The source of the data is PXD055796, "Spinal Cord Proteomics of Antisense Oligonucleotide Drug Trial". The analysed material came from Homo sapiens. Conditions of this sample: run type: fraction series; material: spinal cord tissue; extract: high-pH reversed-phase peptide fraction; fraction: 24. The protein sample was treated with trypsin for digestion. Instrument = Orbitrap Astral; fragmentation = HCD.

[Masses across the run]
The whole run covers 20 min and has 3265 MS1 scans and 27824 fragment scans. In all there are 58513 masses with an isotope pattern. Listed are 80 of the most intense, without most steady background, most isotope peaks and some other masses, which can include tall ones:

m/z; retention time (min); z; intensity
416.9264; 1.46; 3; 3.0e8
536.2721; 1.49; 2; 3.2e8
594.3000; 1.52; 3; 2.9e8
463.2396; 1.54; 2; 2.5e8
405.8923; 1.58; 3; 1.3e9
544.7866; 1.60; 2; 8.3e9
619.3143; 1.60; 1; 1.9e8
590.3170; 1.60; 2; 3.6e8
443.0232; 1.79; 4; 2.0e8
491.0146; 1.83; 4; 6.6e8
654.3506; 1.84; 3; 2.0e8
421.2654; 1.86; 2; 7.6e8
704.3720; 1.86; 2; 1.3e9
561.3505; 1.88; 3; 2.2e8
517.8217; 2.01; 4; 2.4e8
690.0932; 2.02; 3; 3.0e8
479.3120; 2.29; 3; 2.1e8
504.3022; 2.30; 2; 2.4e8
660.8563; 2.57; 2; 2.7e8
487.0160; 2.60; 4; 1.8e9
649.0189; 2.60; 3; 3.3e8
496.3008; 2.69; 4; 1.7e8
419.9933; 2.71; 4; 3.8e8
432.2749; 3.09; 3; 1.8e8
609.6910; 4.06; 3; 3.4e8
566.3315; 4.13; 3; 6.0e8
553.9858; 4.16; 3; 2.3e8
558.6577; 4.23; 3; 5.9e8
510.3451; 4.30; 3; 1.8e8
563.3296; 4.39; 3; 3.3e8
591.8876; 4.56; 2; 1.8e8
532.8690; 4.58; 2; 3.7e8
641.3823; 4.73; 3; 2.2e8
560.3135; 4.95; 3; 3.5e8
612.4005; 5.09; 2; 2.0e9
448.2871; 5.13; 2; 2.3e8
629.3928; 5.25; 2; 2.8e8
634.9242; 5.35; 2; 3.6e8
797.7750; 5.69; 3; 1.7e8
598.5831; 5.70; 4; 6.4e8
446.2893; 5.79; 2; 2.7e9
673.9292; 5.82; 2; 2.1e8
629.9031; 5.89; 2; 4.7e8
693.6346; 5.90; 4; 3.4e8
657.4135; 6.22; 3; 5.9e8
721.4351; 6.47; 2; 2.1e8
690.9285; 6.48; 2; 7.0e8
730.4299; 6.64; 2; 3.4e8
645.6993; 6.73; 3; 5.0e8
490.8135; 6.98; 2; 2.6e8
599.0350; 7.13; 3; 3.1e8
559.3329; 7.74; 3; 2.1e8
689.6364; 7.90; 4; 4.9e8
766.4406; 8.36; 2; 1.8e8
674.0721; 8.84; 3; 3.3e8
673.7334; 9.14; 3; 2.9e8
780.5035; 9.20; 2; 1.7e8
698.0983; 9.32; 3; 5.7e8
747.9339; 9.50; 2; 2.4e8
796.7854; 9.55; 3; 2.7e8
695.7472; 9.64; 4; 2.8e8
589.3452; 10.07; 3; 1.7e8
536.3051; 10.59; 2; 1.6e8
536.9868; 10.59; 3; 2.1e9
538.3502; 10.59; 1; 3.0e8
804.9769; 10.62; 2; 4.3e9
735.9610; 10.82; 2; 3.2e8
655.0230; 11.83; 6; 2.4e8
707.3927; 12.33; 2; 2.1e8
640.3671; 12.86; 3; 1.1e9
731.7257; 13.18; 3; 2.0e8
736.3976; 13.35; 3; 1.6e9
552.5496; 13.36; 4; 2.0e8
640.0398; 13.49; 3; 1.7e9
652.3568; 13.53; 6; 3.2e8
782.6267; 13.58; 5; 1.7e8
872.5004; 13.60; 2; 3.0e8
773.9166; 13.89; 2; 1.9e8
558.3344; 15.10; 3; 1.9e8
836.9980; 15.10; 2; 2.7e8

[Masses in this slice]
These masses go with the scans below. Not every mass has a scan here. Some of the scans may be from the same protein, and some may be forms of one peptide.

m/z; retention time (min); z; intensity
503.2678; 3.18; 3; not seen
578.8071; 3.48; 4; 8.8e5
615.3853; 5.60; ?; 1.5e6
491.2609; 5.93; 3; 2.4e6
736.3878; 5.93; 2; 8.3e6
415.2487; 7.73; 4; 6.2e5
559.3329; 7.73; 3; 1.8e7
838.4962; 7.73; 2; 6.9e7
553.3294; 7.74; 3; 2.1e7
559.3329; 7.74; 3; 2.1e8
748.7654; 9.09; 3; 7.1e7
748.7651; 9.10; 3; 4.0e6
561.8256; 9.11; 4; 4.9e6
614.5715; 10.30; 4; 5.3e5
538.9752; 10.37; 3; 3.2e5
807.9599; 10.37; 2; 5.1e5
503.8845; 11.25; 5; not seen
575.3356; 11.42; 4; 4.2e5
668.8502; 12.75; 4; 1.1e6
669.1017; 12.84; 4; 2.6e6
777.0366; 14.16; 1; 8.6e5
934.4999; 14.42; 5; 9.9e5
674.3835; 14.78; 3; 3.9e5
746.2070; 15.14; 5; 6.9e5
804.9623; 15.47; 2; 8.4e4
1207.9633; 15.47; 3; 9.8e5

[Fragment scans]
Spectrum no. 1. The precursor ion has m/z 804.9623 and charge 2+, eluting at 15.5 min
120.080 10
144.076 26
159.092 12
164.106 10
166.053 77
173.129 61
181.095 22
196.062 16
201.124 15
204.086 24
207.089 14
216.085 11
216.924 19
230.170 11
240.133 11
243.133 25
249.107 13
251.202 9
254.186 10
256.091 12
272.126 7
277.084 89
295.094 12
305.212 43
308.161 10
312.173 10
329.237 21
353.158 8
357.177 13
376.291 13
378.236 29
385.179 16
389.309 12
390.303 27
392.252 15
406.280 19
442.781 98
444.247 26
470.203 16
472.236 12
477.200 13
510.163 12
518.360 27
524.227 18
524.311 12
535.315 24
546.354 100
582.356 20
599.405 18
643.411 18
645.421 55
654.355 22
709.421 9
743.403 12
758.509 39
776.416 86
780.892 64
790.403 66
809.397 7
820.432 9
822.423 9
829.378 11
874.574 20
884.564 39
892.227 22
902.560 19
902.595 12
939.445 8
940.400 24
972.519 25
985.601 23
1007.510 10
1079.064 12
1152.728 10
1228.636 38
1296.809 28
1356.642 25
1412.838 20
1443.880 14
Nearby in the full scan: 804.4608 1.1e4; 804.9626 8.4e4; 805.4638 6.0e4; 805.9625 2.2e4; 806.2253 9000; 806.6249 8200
Annotation: 166.053 is y1, 295.094 is y2, 546.354 is b2, 645.421 is b3, 758.509 is b4, 902.560 is b6, 1443.880 is b11, 277.084 is y2-H2O, 477.200 is y4-H2O, 884.564 is b6-H2O, 1296.809 is b10-H2O, 390.303 is a1, 518.360 is a2, 305.212 is whole tag
Candidate sequences: {"(tmtpro)-IQVLGSLVSLEM(ox)": "firm"}
From: Alpha-aminoadipic semialdehyde dehydrogenase (ALDH7A1, P49419)

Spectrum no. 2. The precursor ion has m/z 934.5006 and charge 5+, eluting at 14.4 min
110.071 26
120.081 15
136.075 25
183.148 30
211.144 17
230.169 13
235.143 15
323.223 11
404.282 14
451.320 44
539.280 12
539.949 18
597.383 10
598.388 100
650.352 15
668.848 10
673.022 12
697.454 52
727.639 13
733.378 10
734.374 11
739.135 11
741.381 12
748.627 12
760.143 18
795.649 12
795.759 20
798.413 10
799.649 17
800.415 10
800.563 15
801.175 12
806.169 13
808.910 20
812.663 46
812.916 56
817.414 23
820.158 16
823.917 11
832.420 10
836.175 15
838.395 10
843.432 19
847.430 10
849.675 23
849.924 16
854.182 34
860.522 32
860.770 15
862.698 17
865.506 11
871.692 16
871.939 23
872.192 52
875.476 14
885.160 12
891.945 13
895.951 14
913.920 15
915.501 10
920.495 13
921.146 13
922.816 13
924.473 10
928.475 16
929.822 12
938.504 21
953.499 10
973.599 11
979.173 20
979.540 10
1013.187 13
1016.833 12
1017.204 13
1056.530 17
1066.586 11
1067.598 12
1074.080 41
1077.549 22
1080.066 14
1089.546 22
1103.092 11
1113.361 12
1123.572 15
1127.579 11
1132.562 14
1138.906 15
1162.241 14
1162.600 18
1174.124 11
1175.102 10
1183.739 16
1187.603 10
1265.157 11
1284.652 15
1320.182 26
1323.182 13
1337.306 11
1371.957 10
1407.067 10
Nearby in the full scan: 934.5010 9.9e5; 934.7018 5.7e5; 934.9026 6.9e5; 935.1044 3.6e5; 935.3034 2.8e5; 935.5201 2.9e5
Annotation: 451.320 is y1, 598.388 is y2, 697.454 is y3, 860.522 is y4, 973.599 is y5, 1183.739 is y7, 404.282 is b1, 650.352 is b3, 668.848 is b9^2, 733.378 is b10^2, 832.420 is b12^2, 938.504 is b14^2, 1074.080 is b17^2, 979.173 is b25^3, 1089.546 is b28^3, 1162.241 is b30^3, 823.917 is b12-NH3^2, 1162.600 is b19-NH3^2, 110.071 is imm. H, 120.081 is imm. F, 136.075 is imm. Y
Candidate sequences: {"(tmtpro)-VMDRPGNYVEPTIVTGLGHDASIAHTETFAPILYVFK(tmtpro) picked at isotope +1": "good"}
From: Alpha-aminoadipic semialdehyde dehydrogenase (ALDH7A1, P49419)

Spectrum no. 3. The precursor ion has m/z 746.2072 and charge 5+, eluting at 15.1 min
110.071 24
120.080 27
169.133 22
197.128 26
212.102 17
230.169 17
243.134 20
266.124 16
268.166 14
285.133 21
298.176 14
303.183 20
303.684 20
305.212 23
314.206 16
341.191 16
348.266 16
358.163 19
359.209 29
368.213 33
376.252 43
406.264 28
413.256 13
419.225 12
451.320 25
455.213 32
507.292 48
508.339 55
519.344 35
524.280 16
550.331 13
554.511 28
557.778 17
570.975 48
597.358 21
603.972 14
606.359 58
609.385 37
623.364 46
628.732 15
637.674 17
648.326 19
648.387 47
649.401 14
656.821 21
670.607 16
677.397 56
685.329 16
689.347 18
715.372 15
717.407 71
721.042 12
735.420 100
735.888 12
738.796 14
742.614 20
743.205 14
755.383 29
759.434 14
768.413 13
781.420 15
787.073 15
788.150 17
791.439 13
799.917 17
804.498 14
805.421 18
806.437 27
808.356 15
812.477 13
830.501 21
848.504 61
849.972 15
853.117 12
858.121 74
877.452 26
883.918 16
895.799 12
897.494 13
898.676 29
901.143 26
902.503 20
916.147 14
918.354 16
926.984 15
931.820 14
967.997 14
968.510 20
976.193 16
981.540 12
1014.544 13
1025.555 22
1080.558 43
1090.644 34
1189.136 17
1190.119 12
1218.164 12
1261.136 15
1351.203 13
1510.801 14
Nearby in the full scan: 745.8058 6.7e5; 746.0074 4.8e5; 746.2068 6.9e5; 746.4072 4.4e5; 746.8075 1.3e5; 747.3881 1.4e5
Annotation: 451.320 is y1, 508.339 is y2, 623.364 is y3, 406.264 is b1, 519.344 is b2, 648.387 is b3, 735.420 is b4, 848.504 is b5, 1090.644 is b7, 303.183 is y3-H2O^2, 1261.136 is y20-H2O^2, 717.407 is b4-H2O, 830.501 is b5-H2O, 268.166 is internal PVA, 314.206 is internal SIL, 524.280 is internal PVAQQ, 110.071 is imm. H, 305.212 is whole tag, 303.684 is y3-H2O^2 isotope
Candidate sequences: {"(tmtpro)-TIESILEPVAQQISHLVIM(ox)HEEGEVDGK(tmtpro) picked at isotope +1": "fair", "(tmtpro)-TIESILEP(ox)VAQQISHLVIMHEEGEVDGK(tmtpro) picked at isotope +1": "speculative"}
The fragments leave the site open.
From: Vinculin (VCL, P18206)

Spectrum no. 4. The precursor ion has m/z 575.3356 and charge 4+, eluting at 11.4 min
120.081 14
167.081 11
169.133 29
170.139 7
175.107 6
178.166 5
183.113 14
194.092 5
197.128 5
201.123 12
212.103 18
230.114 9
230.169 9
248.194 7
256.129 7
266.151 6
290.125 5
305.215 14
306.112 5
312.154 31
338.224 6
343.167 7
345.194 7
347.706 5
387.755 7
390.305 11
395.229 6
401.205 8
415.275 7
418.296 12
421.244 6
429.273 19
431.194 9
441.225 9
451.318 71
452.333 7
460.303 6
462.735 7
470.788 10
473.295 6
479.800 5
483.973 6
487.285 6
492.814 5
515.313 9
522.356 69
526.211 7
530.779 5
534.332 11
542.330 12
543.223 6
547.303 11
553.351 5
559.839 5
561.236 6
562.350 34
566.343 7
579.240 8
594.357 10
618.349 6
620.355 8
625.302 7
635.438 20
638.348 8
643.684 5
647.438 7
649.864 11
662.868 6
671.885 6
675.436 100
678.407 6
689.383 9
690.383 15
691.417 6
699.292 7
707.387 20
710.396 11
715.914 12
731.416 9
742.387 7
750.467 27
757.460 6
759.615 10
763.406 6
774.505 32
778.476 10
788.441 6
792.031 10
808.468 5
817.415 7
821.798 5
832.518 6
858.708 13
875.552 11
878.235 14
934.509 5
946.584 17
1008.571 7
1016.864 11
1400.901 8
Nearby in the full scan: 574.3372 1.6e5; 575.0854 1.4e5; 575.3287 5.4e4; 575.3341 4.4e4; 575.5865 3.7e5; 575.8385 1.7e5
Annotation: 451.318 is y1, 522.356 is y2, 635.438 is y3, 750.467 is y4, 946.584 is y6, 418.296 is b1, 562.350 is b3, 675.436 is b4, 774.505 is b5, 875.552 is b6, 832.518 is y5-NH3, 390.305 is a1, 647.438 is a4, 212.103 is internal AAS-H2O, 230.114 is internal AAS, 306.112 is internal ASM(ox), 312.154 is internal PVD, 431.194 is internal SM(ox)PV, 305.215 is whole tag
Candidate sequences: {"(tmtpro)-ISGLVTTAASM(ox)PVDIAK(tmtpro)": "firm"}
From: Mitochondrial 2-oxoglutarate/malate carrier protein (SLC25A11, Q02978)

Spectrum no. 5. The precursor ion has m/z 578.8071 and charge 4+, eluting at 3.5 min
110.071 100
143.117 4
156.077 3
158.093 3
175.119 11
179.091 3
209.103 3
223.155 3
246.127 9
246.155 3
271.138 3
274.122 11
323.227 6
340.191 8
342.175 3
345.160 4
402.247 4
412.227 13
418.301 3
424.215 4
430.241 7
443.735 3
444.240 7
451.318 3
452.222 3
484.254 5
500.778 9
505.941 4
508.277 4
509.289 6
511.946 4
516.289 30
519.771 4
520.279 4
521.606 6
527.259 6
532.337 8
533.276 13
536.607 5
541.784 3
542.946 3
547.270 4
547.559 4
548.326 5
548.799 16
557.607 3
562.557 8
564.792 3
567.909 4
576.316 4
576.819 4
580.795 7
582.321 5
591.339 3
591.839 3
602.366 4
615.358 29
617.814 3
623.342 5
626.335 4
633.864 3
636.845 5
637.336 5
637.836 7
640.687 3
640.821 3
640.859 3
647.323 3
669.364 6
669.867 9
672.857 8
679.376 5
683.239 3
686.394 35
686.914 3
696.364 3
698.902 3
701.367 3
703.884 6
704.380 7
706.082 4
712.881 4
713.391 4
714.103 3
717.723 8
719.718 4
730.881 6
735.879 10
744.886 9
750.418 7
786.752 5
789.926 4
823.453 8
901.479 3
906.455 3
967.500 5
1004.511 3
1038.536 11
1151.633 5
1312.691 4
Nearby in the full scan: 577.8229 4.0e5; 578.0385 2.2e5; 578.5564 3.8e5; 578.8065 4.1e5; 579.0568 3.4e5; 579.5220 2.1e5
Annotation: 175.119 is y1, 246.155 is y2, 402.247 is y4, 516.289 is y5, 615.358 is y6, 686.394 is y7, 823.453 is y8, 412.227 is y8^2, 967.500 is y10, 484.254 is y10^2, 1038.536 is y11, 519.771 is y11^2, 1151.633 is y12, 576.316 is y12^2, 712.881 is y14^2, 418.301 is b1, 532.337 is b2, 679.376 is b3, 750.418 is b4, 444.240 is b5^2, 500.778 is b6^2, 580.795 is b7^2, 637.336 is b8^2, 672.857 is b9^2, 701.367 is b10^2, 744.886 is b11^2, 158.093 is y1-NH3, 669.364 is y7-NH3, 647.323 is y13-H2O^2, 735.879 is b11-H2O^2, 562.557 is parent-CH4SO^4, 209.103 is internal AH, 246.127 is internal LC(cam)-CO, 271.138 is internal VNG, 274.122 is internal LC(cam), 342.175 is internal AVNG, 345.160 is internal C(cam)IA, 110.071 is imm. H, 576.819 is y12^2 isotope, 637.836 is b8^2 isotope
Candidate sequences: {"(tmtpro)-INM(ox)AHLC(cam)IAGSHAVNGVAR picked at isotope +1": "firm"}
From: Glycogen phosphorylase, muscle form (PYGM, P11217)

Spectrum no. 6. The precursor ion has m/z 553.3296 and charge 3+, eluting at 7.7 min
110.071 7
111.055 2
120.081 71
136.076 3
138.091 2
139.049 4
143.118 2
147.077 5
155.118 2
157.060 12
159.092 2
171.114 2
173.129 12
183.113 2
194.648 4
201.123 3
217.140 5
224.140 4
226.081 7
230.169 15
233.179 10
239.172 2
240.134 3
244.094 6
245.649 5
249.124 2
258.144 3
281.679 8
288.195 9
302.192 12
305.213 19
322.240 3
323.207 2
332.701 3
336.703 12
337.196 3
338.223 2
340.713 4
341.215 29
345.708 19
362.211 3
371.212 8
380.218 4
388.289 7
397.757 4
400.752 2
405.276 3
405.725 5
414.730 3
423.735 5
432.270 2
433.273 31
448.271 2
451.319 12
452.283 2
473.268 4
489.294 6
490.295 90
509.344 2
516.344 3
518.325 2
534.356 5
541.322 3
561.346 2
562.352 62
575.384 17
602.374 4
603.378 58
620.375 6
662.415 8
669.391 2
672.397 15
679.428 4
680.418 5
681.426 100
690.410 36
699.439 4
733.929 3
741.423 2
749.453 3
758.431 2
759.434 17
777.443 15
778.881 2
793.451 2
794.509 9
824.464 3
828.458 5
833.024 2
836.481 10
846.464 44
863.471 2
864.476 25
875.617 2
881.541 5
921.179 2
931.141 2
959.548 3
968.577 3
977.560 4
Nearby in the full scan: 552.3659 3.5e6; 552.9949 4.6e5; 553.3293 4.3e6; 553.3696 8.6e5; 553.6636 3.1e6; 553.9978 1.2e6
Annotation: 451.319 is y1, 534.356 is y2, 681.426 is y3, 341.215 is y3^2, 794.509 is y4, 397.757 is y4^2, 881.541 is y5, 968.577 is y6, 433.273 is b1, 490.295 is b2, 603.378 is b3, 690.410 is b4, 777.443 is b5, 864.476 is b6, 977.560 is b7, 516.344 is y2-H2O, 332.701 is y3-NH3^2, 432.270 is y5-H2O^2, 473.268 is b2-NH3, 672.397 is b4-H2O, 759.434 is b5-H2O, 846.464 is b6-H2O, 959.548 is b7-H2O, 405.276 is a1, 575.384 is a3, 662.415 is a4, 749.453 is a5, 836.481 is a6, 143.118 is internal GL-CO, 171.114 is internal GL, 173.129 is internal LS-CO, 183.113 is internal LS-H2O, 201.123 is internal LS, 240.134 is internal GLS-H2O, 258.144 is internal GLS, 120.081 is imm. F, 305.213 is whole tag
Candidate sequences: {"(tmtpro)-QGLSSSIFT(-h2o)K(tmtpro)": "good"}
From: Alpha-aminoadipic semialdehyde dehydrogenase (ALDH7A1, P49419)

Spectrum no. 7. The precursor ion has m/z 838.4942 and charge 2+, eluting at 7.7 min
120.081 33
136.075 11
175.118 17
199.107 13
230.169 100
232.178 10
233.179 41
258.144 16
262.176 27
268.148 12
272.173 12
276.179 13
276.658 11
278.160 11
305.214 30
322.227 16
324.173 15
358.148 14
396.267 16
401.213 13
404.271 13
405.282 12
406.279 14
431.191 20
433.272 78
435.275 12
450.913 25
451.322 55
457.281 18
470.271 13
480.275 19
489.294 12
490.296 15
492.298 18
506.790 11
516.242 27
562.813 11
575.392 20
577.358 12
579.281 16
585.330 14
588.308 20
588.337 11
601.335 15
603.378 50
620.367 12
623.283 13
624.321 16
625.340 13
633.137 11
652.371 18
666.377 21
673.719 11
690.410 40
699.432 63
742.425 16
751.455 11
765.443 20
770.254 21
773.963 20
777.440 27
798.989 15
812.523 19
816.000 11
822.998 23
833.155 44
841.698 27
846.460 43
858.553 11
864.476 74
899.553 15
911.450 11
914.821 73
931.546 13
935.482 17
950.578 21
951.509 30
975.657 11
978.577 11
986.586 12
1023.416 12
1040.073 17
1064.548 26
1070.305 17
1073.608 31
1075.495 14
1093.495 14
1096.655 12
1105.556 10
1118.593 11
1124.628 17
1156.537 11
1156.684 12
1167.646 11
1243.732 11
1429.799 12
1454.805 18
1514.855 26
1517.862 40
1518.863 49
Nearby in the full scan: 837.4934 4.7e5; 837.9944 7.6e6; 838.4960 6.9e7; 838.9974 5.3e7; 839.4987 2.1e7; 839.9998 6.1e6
Compared with scan 6, the neutral mass is about 18.01 Da heavier. Recurring here: that scan's b1, b2, b3, b4, b5, b6 and y1. Moved by the same mass: scan 6's y3 to 699.432, y4 to 812.523, y5 to 899.553, y6 to 986.586.
Annotation: 451.322 is y1, 699.432 is y3, 812.523 is y4, 899.553 is y5, 986.586 is y6, 1073.608 is y7, 1243.732 is y9, 433.272 is b1, 490.296 is b2, 603.378 is b3, 690.410 is b4, 777.440 is b5, 864.476 is b6, 1124.628 is b8, 846.460 is b6-H2O, 405.282 is a1, 575.392 is a3, 258.144 is internal GLS, 120.081 is imm. F, 305.214 is whole tag
Candidate sequences: {"(tmtpro)-QGLSSSIFTK(tmtpro)": "firm"}
From: Alpha-aminoadipic semialdehyde dehydrogenase (ALDH7A1, P49419)

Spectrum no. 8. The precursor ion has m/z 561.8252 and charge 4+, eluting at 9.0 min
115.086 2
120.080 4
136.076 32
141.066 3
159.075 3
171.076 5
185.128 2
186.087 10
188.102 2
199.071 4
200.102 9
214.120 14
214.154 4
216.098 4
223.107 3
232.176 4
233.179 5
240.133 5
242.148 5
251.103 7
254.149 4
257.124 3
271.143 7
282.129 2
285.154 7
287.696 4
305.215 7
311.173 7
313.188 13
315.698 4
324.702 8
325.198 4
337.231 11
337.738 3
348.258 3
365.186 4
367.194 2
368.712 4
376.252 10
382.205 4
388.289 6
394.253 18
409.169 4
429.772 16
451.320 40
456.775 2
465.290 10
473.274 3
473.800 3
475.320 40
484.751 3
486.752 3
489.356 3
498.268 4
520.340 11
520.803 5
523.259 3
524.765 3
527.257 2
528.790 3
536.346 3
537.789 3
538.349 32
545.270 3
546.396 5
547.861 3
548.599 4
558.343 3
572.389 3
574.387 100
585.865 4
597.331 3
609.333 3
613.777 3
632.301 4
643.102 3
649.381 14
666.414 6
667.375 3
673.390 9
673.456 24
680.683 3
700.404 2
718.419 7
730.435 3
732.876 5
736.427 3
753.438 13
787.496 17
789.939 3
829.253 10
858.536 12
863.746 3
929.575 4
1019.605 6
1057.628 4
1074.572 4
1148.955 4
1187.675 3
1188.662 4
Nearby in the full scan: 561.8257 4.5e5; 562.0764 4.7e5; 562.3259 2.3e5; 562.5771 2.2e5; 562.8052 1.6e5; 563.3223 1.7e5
Annotation: 451.320 is y1, 538.349 is y2, 666.414 is y3, 753.438 is y4, 1074.572 is y7, 537.789 is y7^2, 1187.675 is y8, 376.252 is b1, 475.320 is b2, 574.387 is b3, 673.456 is b4, 787.496 is b5, 858.536 is b6, 929.575 is b7, 1057.628 is b8, 520.340 is y2-H2O, 649.381 is y3-NH3, 324.702 is y3-H2O^2, 325.198 is y3-NH3^2, 736.427 is y4-NH3, 368.712 is y4-NH3^2, 528.790 is y7-H2O^2, 348.258 is a1, 546.396 is a3, 141.066 is internal AS-H2O, 159.075 is internal AS, 185.128 is internal LA, 186.087 is internal NA, 188.102 is internal SQ-CO, 200.102 is internal AQ, 214.120 is internal VN, 214.154 is internal QL-CO, 216.098 is internal SQ, 223.107 is internal SY-CO, 242.148 is internal QL, 251.103 is internal SY, 257.124 is internal NAA, 285.154 is internal VNA, 313.188 is internal VVN, 409.169 is internal ASYS, 136.076 is imm. Y, 305.215 is whole tag
Candidate sequences: {"(tmtpro)-AVVVNAAQLASYSQSK(tmtpro)": "firm"}
From: Mitochondrial 2-oxoglutarate/malate carrier protein (SLC25A11, Q02978)

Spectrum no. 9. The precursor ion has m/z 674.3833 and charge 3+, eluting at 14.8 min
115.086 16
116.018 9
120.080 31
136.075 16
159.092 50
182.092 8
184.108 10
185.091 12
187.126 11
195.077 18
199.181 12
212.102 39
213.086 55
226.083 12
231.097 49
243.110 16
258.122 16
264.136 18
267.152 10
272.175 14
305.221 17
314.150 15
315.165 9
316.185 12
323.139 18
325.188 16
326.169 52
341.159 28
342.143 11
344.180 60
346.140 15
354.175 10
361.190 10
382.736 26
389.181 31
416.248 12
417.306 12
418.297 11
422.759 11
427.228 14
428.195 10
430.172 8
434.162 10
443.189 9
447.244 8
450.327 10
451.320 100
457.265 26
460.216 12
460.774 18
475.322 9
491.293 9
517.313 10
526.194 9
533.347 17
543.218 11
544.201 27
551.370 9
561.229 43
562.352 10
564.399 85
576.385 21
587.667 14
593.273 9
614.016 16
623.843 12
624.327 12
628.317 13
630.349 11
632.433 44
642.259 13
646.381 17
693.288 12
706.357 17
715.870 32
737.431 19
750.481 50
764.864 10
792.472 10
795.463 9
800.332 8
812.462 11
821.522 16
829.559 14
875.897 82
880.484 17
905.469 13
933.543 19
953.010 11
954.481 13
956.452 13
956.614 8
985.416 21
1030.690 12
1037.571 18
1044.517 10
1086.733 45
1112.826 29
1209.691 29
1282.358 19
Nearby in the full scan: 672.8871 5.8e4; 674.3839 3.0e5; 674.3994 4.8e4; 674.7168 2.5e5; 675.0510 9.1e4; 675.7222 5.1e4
Annotation: 451.320 is y1, 564.399 is y2, 750.481 is y3, 821.522 is y4, 1209.691 is y7, 231.097 is b2, 344.180 is b3, 457.265 is b4, 812.462 is b7, 1037.571 is b9, 213.086 is b2-H2O, 326.169 is b3-H2O, 316.185 is a3, 354.175 is internal QPQ, 389.181 is internal PQY, 460.216 is internal PQYA, 136.075 is imm. Y, 159.092 is imm. W
Candidate sequences: {"(ac)-STLLINQPQYAWLK(tmtpro)": "firm"}
From: Alpha-aminoadipic semialdehyde dehydrogenase (ALDH7A1, P49419)

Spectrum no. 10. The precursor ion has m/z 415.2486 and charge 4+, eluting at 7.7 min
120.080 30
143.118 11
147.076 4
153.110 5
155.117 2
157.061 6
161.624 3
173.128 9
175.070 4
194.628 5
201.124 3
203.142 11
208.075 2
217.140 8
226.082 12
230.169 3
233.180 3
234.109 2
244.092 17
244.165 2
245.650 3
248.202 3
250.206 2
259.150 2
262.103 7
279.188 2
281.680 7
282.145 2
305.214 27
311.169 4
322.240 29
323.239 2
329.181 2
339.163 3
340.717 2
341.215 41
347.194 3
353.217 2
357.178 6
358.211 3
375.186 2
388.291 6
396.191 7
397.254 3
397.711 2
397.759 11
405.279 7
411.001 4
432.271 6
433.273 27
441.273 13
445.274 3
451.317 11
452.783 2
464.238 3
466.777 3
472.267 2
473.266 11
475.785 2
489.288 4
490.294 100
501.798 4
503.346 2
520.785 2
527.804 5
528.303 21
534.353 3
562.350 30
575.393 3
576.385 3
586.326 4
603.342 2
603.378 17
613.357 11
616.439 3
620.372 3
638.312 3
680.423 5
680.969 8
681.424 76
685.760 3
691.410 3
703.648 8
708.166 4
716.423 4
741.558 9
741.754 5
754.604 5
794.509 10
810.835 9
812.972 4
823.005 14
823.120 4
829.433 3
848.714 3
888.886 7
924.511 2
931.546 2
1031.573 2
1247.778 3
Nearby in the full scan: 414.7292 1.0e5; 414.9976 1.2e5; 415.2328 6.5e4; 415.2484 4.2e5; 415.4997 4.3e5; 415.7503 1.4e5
Same neutral mass as scan 6, at another charge and at about the same time. Recurring here: that scan's b2, b3, y1, y2, y3, y3^2, y4 and y4^2.
Annotation: 451.317 is y1, 534.353 is y2, 681.424 is y3, 341.215 is y3^2, 794.509 is y4, 397.759 is y4^2, 441.273 is y5^2, 528.303 is y7^2, 613.357 is y9^2, 433.273 is b1, 490.294 is b2, 603.378 is b3, 432.271 is y5-H2O^2, 475.785 is y6-H2O^2, 473.266 is b2-NH3, 405.279 is a1, 147.076 is internal SS-CO, 157.061 is internal SS-H2O, 173.128 is internal LS-CO, 175.070 is internal SS, 201.124 is internal LS, 244.092 is internal SSS-H2O, 262.103 is internal SSS, 375.186 is internal LSSS, 120.080 is imm. F, 305.214 is whole tag
Candidate sequences: {"(tmtpro)-QGLSSSIFT(-h2o)K(tmtpro)": "good"}
From: Alpha-aminoadipic semialdehyde dehydrogenase (ALDH7A1, P49419)

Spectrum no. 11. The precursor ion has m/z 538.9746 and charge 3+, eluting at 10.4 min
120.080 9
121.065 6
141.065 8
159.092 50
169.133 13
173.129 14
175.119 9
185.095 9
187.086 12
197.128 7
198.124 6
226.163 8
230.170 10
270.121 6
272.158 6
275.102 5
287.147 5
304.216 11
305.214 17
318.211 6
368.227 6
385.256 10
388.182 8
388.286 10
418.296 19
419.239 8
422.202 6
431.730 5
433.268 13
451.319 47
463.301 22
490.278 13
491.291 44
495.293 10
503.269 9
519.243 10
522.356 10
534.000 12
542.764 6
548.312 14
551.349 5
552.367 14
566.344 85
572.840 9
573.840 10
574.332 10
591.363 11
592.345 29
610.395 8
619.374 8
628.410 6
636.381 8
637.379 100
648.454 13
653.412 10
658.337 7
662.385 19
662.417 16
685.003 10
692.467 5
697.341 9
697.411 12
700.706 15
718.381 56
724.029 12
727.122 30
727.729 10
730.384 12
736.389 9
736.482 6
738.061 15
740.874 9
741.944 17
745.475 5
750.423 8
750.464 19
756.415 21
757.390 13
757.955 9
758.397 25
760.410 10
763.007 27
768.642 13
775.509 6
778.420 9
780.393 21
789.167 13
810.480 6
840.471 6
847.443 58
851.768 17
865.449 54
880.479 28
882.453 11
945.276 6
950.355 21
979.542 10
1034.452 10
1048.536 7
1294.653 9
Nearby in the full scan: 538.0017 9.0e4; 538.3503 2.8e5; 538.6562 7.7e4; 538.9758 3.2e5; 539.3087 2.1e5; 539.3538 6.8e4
Annotation: 451.319 is y1, 226.163 is y1^2, 566.344 is y2, 637.379 is y3, 750.464 is y4, 491.291 is b1, 592.345 is b2, 778.420 is b3, 865.449 is b4, 619.374 is y3-H2O, 574.332 is b2-H2O, 760.410 is b3-H2O, 847.443 is b4-H2O, 463.301 is a1, 750.423 is a3, 272.158 is internal SIA, 159.092 is imm. W, 305.214 is whole tag
Candidate sequences: {"(tmtpro)-WTWSIADK(tmtpro)": "firm"}
From: Very long chain fatty acid elongase 4 (ELOVL4, Q9GZR5)

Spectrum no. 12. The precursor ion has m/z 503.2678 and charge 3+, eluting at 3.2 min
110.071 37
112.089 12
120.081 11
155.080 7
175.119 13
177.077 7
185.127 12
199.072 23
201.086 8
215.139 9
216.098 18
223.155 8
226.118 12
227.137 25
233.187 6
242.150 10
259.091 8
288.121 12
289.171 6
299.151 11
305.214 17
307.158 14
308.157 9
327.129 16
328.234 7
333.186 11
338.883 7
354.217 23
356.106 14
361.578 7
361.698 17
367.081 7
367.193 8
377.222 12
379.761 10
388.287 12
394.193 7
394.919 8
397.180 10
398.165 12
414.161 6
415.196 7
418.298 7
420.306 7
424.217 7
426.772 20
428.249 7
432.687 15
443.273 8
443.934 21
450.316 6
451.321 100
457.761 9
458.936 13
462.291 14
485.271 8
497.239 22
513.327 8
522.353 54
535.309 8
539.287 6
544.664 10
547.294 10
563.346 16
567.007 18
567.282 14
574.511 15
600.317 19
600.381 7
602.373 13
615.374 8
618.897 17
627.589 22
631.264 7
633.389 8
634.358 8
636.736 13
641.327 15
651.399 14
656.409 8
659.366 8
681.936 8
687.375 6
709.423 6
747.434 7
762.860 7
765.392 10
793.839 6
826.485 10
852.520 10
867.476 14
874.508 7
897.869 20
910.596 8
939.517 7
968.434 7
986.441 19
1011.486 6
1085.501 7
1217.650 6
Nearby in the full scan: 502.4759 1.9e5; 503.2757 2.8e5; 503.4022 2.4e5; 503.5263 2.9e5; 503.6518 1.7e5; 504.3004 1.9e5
Annotation: 451.321 is y1, 522.353 is y2, 651.399 is y3, 867.476 is y5, 227.137 is b2, 641.327 is b6, 986.441 is b9, 633.389 is y3-H2O, 424.217 is b4-H2O, 968.434 is b9-H2O, 288.121 is internal ASE, 415.196 is internal QSQA, 305.214 is whole tag
Candidate sequences: {"(ac)-ALQSQASEEAK(tmtpro)": "firm"}
From: Monocarboxylate transporter 8 (SLC16A2, P36021)

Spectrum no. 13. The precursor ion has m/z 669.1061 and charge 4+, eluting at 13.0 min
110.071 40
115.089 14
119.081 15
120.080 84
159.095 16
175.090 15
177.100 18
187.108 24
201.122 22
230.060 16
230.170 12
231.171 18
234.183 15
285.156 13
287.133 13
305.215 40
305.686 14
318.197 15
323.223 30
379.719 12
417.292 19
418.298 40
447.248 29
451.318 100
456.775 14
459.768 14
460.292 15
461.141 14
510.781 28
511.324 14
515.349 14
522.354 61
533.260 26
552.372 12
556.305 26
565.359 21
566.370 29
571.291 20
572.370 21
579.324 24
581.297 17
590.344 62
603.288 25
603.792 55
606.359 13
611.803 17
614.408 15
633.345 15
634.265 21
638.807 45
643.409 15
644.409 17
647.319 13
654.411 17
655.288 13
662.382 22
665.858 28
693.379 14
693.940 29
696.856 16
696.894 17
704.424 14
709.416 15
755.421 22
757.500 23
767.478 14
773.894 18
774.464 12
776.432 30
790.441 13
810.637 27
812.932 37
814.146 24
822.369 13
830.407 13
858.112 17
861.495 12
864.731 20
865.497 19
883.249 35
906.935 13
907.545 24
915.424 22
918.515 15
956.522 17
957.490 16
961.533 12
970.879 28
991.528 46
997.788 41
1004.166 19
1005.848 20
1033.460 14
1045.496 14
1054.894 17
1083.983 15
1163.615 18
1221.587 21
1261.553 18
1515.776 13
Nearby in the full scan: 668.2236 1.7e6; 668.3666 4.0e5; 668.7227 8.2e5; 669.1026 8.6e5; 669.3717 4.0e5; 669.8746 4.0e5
Annotation: 451.318 is y1, 522.354 is y2, 418.298 is b1, 515.349 is b2, 572.370 is b3, 643.409 is b4, 305.215 is whole tag, 644.409 is b4 isotope
Candidate sequences: {"(tmtpro)-LPGAIC(cam)SLTC(cam)GGADIGTAMAK(tmtpro) picked at isotope +1": "fair"}
From: Alpha-aminoadipic semialdehyde dehydrogenase (ALDH7A1, P49419), if the peptide is right

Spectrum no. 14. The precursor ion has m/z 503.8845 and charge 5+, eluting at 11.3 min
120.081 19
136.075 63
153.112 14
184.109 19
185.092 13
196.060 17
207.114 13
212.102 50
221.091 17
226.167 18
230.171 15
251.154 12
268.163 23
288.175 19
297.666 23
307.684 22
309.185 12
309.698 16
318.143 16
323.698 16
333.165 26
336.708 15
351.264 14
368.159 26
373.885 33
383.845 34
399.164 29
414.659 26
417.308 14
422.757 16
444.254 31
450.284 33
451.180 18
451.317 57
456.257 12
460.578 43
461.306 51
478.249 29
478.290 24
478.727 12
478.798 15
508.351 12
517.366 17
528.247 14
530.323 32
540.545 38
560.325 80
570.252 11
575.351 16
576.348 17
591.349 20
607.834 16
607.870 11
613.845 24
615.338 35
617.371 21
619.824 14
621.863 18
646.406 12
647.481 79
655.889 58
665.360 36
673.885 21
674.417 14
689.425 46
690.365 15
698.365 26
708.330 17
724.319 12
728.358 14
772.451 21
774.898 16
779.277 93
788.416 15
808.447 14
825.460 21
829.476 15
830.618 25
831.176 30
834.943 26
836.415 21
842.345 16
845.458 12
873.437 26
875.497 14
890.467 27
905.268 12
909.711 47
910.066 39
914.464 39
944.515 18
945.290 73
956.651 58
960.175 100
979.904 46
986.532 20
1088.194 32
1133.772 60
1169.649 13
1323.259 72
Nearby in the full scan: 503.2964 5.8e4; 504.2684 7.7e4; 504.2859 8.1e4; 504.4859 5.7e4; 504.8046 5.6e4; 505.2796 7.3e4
Annotation: 451.317 is y1, 226.167 is y1^2, 689.425 is y3, 450.284 is y5^2, 478.798 is y6^2, 560.325 is y7^2, 373.885 is y7^3, 829.476 is y12^2, 615.338 is y13^3, 461.306 is b2, 575.351 is b3, 336.708 is y3-NH3^2, 607.870 is y8-H2O^2, 136.075 is imm. Y
Candidate sequences: {"(tmtpro)-VGNPWDPNVLYGPLHTK(tmtpro)": "firm"}
From: Alpha-aminoadipic semialdehyde dehydrogenase (ALDH7A1, P49419)

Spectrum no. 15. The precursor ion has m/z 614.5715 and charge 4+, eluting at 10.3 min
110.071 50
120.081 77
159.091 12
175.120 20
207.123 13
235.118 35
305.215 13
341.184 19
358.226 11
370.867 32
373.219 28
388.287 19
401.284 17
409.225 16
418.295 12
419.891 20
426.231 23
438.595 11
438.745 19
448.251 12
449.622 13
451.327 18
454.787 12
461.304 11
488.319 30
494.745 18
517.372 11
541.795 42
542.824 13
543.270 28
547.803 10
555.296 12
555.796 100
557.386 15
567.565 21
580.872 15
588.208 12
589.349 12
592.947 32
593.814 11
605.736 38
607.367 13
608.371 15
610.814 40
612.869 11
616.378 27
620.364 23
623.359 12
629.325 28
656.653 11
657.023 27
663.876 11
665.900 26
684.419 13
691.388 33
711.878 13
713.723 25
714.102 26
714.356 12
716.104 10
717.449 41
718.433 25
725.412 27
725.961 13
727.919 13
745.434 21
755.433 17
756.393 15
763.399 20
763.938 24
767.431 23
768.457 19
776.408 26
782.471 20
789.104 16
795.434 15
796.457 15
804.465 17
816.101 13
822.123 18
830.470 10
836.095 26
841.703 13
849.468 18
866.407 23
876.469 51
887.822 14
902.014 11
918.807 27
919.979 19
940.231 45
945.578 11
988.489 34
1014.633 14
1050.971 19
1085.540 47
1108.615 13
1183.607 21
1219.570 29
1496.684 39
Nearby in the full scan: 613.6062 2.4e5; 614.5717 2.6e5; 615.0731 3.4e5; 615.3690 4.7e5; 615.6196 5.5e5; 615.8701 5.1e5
Annotation: 175.120 is y1, 401.284 is y3, 488.319 is y4, 616.378 is y5, 776.408 is y6, 988.489 is y8, 494.745 is y8^2, 1085.540 is y9, 543.270 is y9^2, 461.304 is b2, 608.371 is b3, 745.434 is b4, 373.219 is b4^2, 876.469 is b5, 438.745 is b5^2, 555.796 is b7^2, 370.867 is b7^3, 629.325 is b8^2, 419.891 is b8^3, 656.653 is b14^3, 588.208 is internal PDC(cam)QS, 110.071 is imm. H, 120.081 is imm. F, 305.215 is whole tag
Candidate sequences: {"(tmtpro)-GVFHMPHFIPPDC(cam)QSLLR": "firm"}
From: Serine/threonine-protein kinase BRSK1 (BRSK1, Q8TDC3) (or a close relative)

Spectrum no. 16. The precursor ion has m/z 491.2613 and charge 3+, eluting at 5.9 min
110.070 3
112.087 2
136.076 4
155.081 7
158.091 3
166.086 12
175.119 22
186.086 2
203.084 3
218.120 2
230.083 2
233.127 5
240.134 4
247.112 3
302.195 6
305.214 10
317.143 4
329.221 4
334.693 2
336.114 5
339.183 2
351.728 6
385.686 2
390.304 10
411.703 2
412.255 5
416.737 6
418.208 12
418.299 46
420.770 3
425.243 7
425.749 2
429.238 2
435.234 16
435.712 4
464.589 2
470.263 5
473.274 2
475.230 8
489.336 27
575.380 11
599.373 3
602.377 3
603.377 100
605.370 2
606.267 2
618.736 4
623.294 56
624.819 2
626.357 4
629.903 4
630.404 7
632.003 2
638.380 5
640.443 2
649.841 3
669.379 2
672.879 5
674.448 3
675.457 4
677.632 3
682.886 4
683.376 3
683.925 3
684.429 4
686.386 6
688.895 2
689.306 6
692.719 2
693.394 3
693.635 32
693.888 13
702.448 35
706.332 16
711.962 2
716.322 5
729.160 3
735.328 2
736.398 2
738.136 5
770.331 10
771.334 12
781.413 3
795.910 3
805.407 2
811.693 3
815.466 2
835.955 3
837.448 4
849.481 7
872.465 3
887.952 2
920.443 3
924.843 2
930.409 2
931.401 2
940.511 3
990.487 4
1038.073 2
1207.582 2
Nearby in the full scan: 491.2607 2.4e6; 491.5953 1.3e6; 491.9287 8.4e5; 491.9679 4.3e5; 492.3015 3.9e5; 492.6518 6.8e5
Annotation: 175.119 is y1, 435.234 is y3, 218.120 is y3^2, 623.294 is y5, 770.331 is y6, 418.299 is b1, 489.336 is b2, 603.377 is b3, 702.448 is b4, 849.481 is b5, 158.091 is y1-NH3, 418.208 is y3-NH3, 475.230 is y4-NH3, 606.267 is y5-NH3, 706.332 is y6-CH4SO, 805.407 is y7-CH4SO, 990.487 is y9-CH4SO, 684.429 is b4-H2O, 390.304 is a1, 575.380 is a3, 674.448 is a4, 155.081 is internal GP, 186.086 is internal AN, 247.112 is internal VM(ox), 112.087 is imm. R-NH3, 136.076 is imm. Y, 305.214 is whole tag
Candidate sequences: {"(tmtpro)-LANVM(ox)MGPYR": "firm"}
From: Vinculin (VCL, P18206)

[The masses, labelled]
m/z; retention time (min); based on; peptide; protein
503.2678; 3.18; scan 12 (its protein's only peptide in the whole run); (ac)-ALQSQASEEAK(tmtpro); SLC16A2 (rests on one peptide)
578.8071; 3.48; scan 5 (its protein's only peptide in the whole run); (tmtpro)-INM(ox)AHLC(cam)IAGSHAVNGVAR picked at isotope +1; PYGM (rests on one peptide)
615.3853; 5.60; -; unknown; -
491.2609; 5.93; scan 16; (tmtpro)-LANVM(ox)MGPYR; VCL
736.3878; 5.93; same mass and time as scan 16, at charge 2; (tmtpro)-LANVM(ox)MGPYR; VCL
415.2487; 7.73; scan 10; (tmtpro)-QGLSSSIFT(-h2o)K(tmtpro); ALDH7A1
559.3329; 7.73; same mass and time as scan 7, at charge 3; (tmtpro)-QGLSSSIFTK(tmtpro); ALDH7A1
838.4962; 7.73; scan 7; (tmtpro)-QGLSSSIFTK(tmtpro); ALDH7A1
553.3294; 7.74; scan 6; (tmtpro)-QGLSSSIFT(-h2o)K(tmtpro); ALDH7A1
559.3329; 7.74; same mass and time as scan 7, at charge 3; (tmtpro)-QGLSSSIFTK(tmtpro); ALDH7A1
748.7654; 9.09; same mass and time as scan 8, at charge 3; (tmtpro)-AVVVNAAQLASYSQSK(tmtpro); SLC25A11
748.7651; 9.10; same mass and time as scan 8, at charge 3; (tmtpro)-AVVVNAAQLASYSQSK(tmtpro); SLC25A11
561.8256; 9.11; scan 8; (tmtpro)-AVVVNAAQLASYSQSK(tmtpro); SLC25A11
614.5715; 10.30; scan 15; (tmtpro)-GVFHMPHFIPPDC(cam)QSLLR; BRSK1 (or a close relative)
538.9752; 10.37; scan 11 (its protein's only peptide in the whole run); (tmtpro)-WTWSIADK(tmtpro); ELOVL4 (rests on one peptide)
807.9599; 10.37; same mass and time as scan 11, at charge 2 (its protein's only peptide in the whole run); (tmtpro)-WTWSIADK(tmtpro); ELOVL4 (rests on one peptide)
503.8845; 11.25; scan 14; (tmtpro)-VGNPWDPNVLYGPLHTK(tmtpro); ALDH7A1
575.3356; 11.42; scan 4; (tmtpro)-ISGLVTTAASM(ox)PVDIAK(tmtpro); SLC25A11
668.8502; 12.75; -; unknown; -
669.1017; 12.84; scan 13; (tmtpro)-LPGAIC(cam)SLTC(cam)GGADIGTAMAK(tmtpro) picked at isotope +1 (uncertain); ALDH7A1, if the peptide is right
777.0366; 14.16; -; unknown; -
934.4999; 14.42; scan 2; (tmtpro)-VMDRPGNYVEPTIVTGLGHDASIAHTETFAPILYVFK(tmtpro) picked at isotope +1; ALDH7A1
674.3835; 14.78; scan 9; (ac)-STLLINQPQYAWLK(tmtpro); ALDH7A1
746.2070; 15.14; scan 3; (tmtpro)-TIESILEPVAQQISHLVIM(ox)HEEGEVDGK(tmtpro) picked at isotope +1 (site uncertain); VCL
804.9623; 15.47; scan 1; (tmtpro)-IQVLGSLVSLEM(ox); ALDH7A1
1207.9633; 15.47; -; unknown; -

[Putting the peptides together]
- Scans 1, 2, 6, 7, 9, 10 and 14: 5 peptides of Alpha-aminoadipic semialdehyde dehydrogenase (ALDH7A1, P49419). These scans cover residues 30-43, 125-136, 359-375, 401-437 and 453-462 of its 539 residues. Scan 13 may belong here too.
- Scans 3 and 16: 2 peptides of Vinculin (VCL, P18206). These scans cover residues 8-35 and 529-538 of its 1134 residues.
- Scans 4 and 8: 2 peptides of Mitochondrial 2-oxoglutarate/malate carrier protein (SLC25A11, Q02978). These scans cover residues 191-206 and 228-244 of its 314 residues.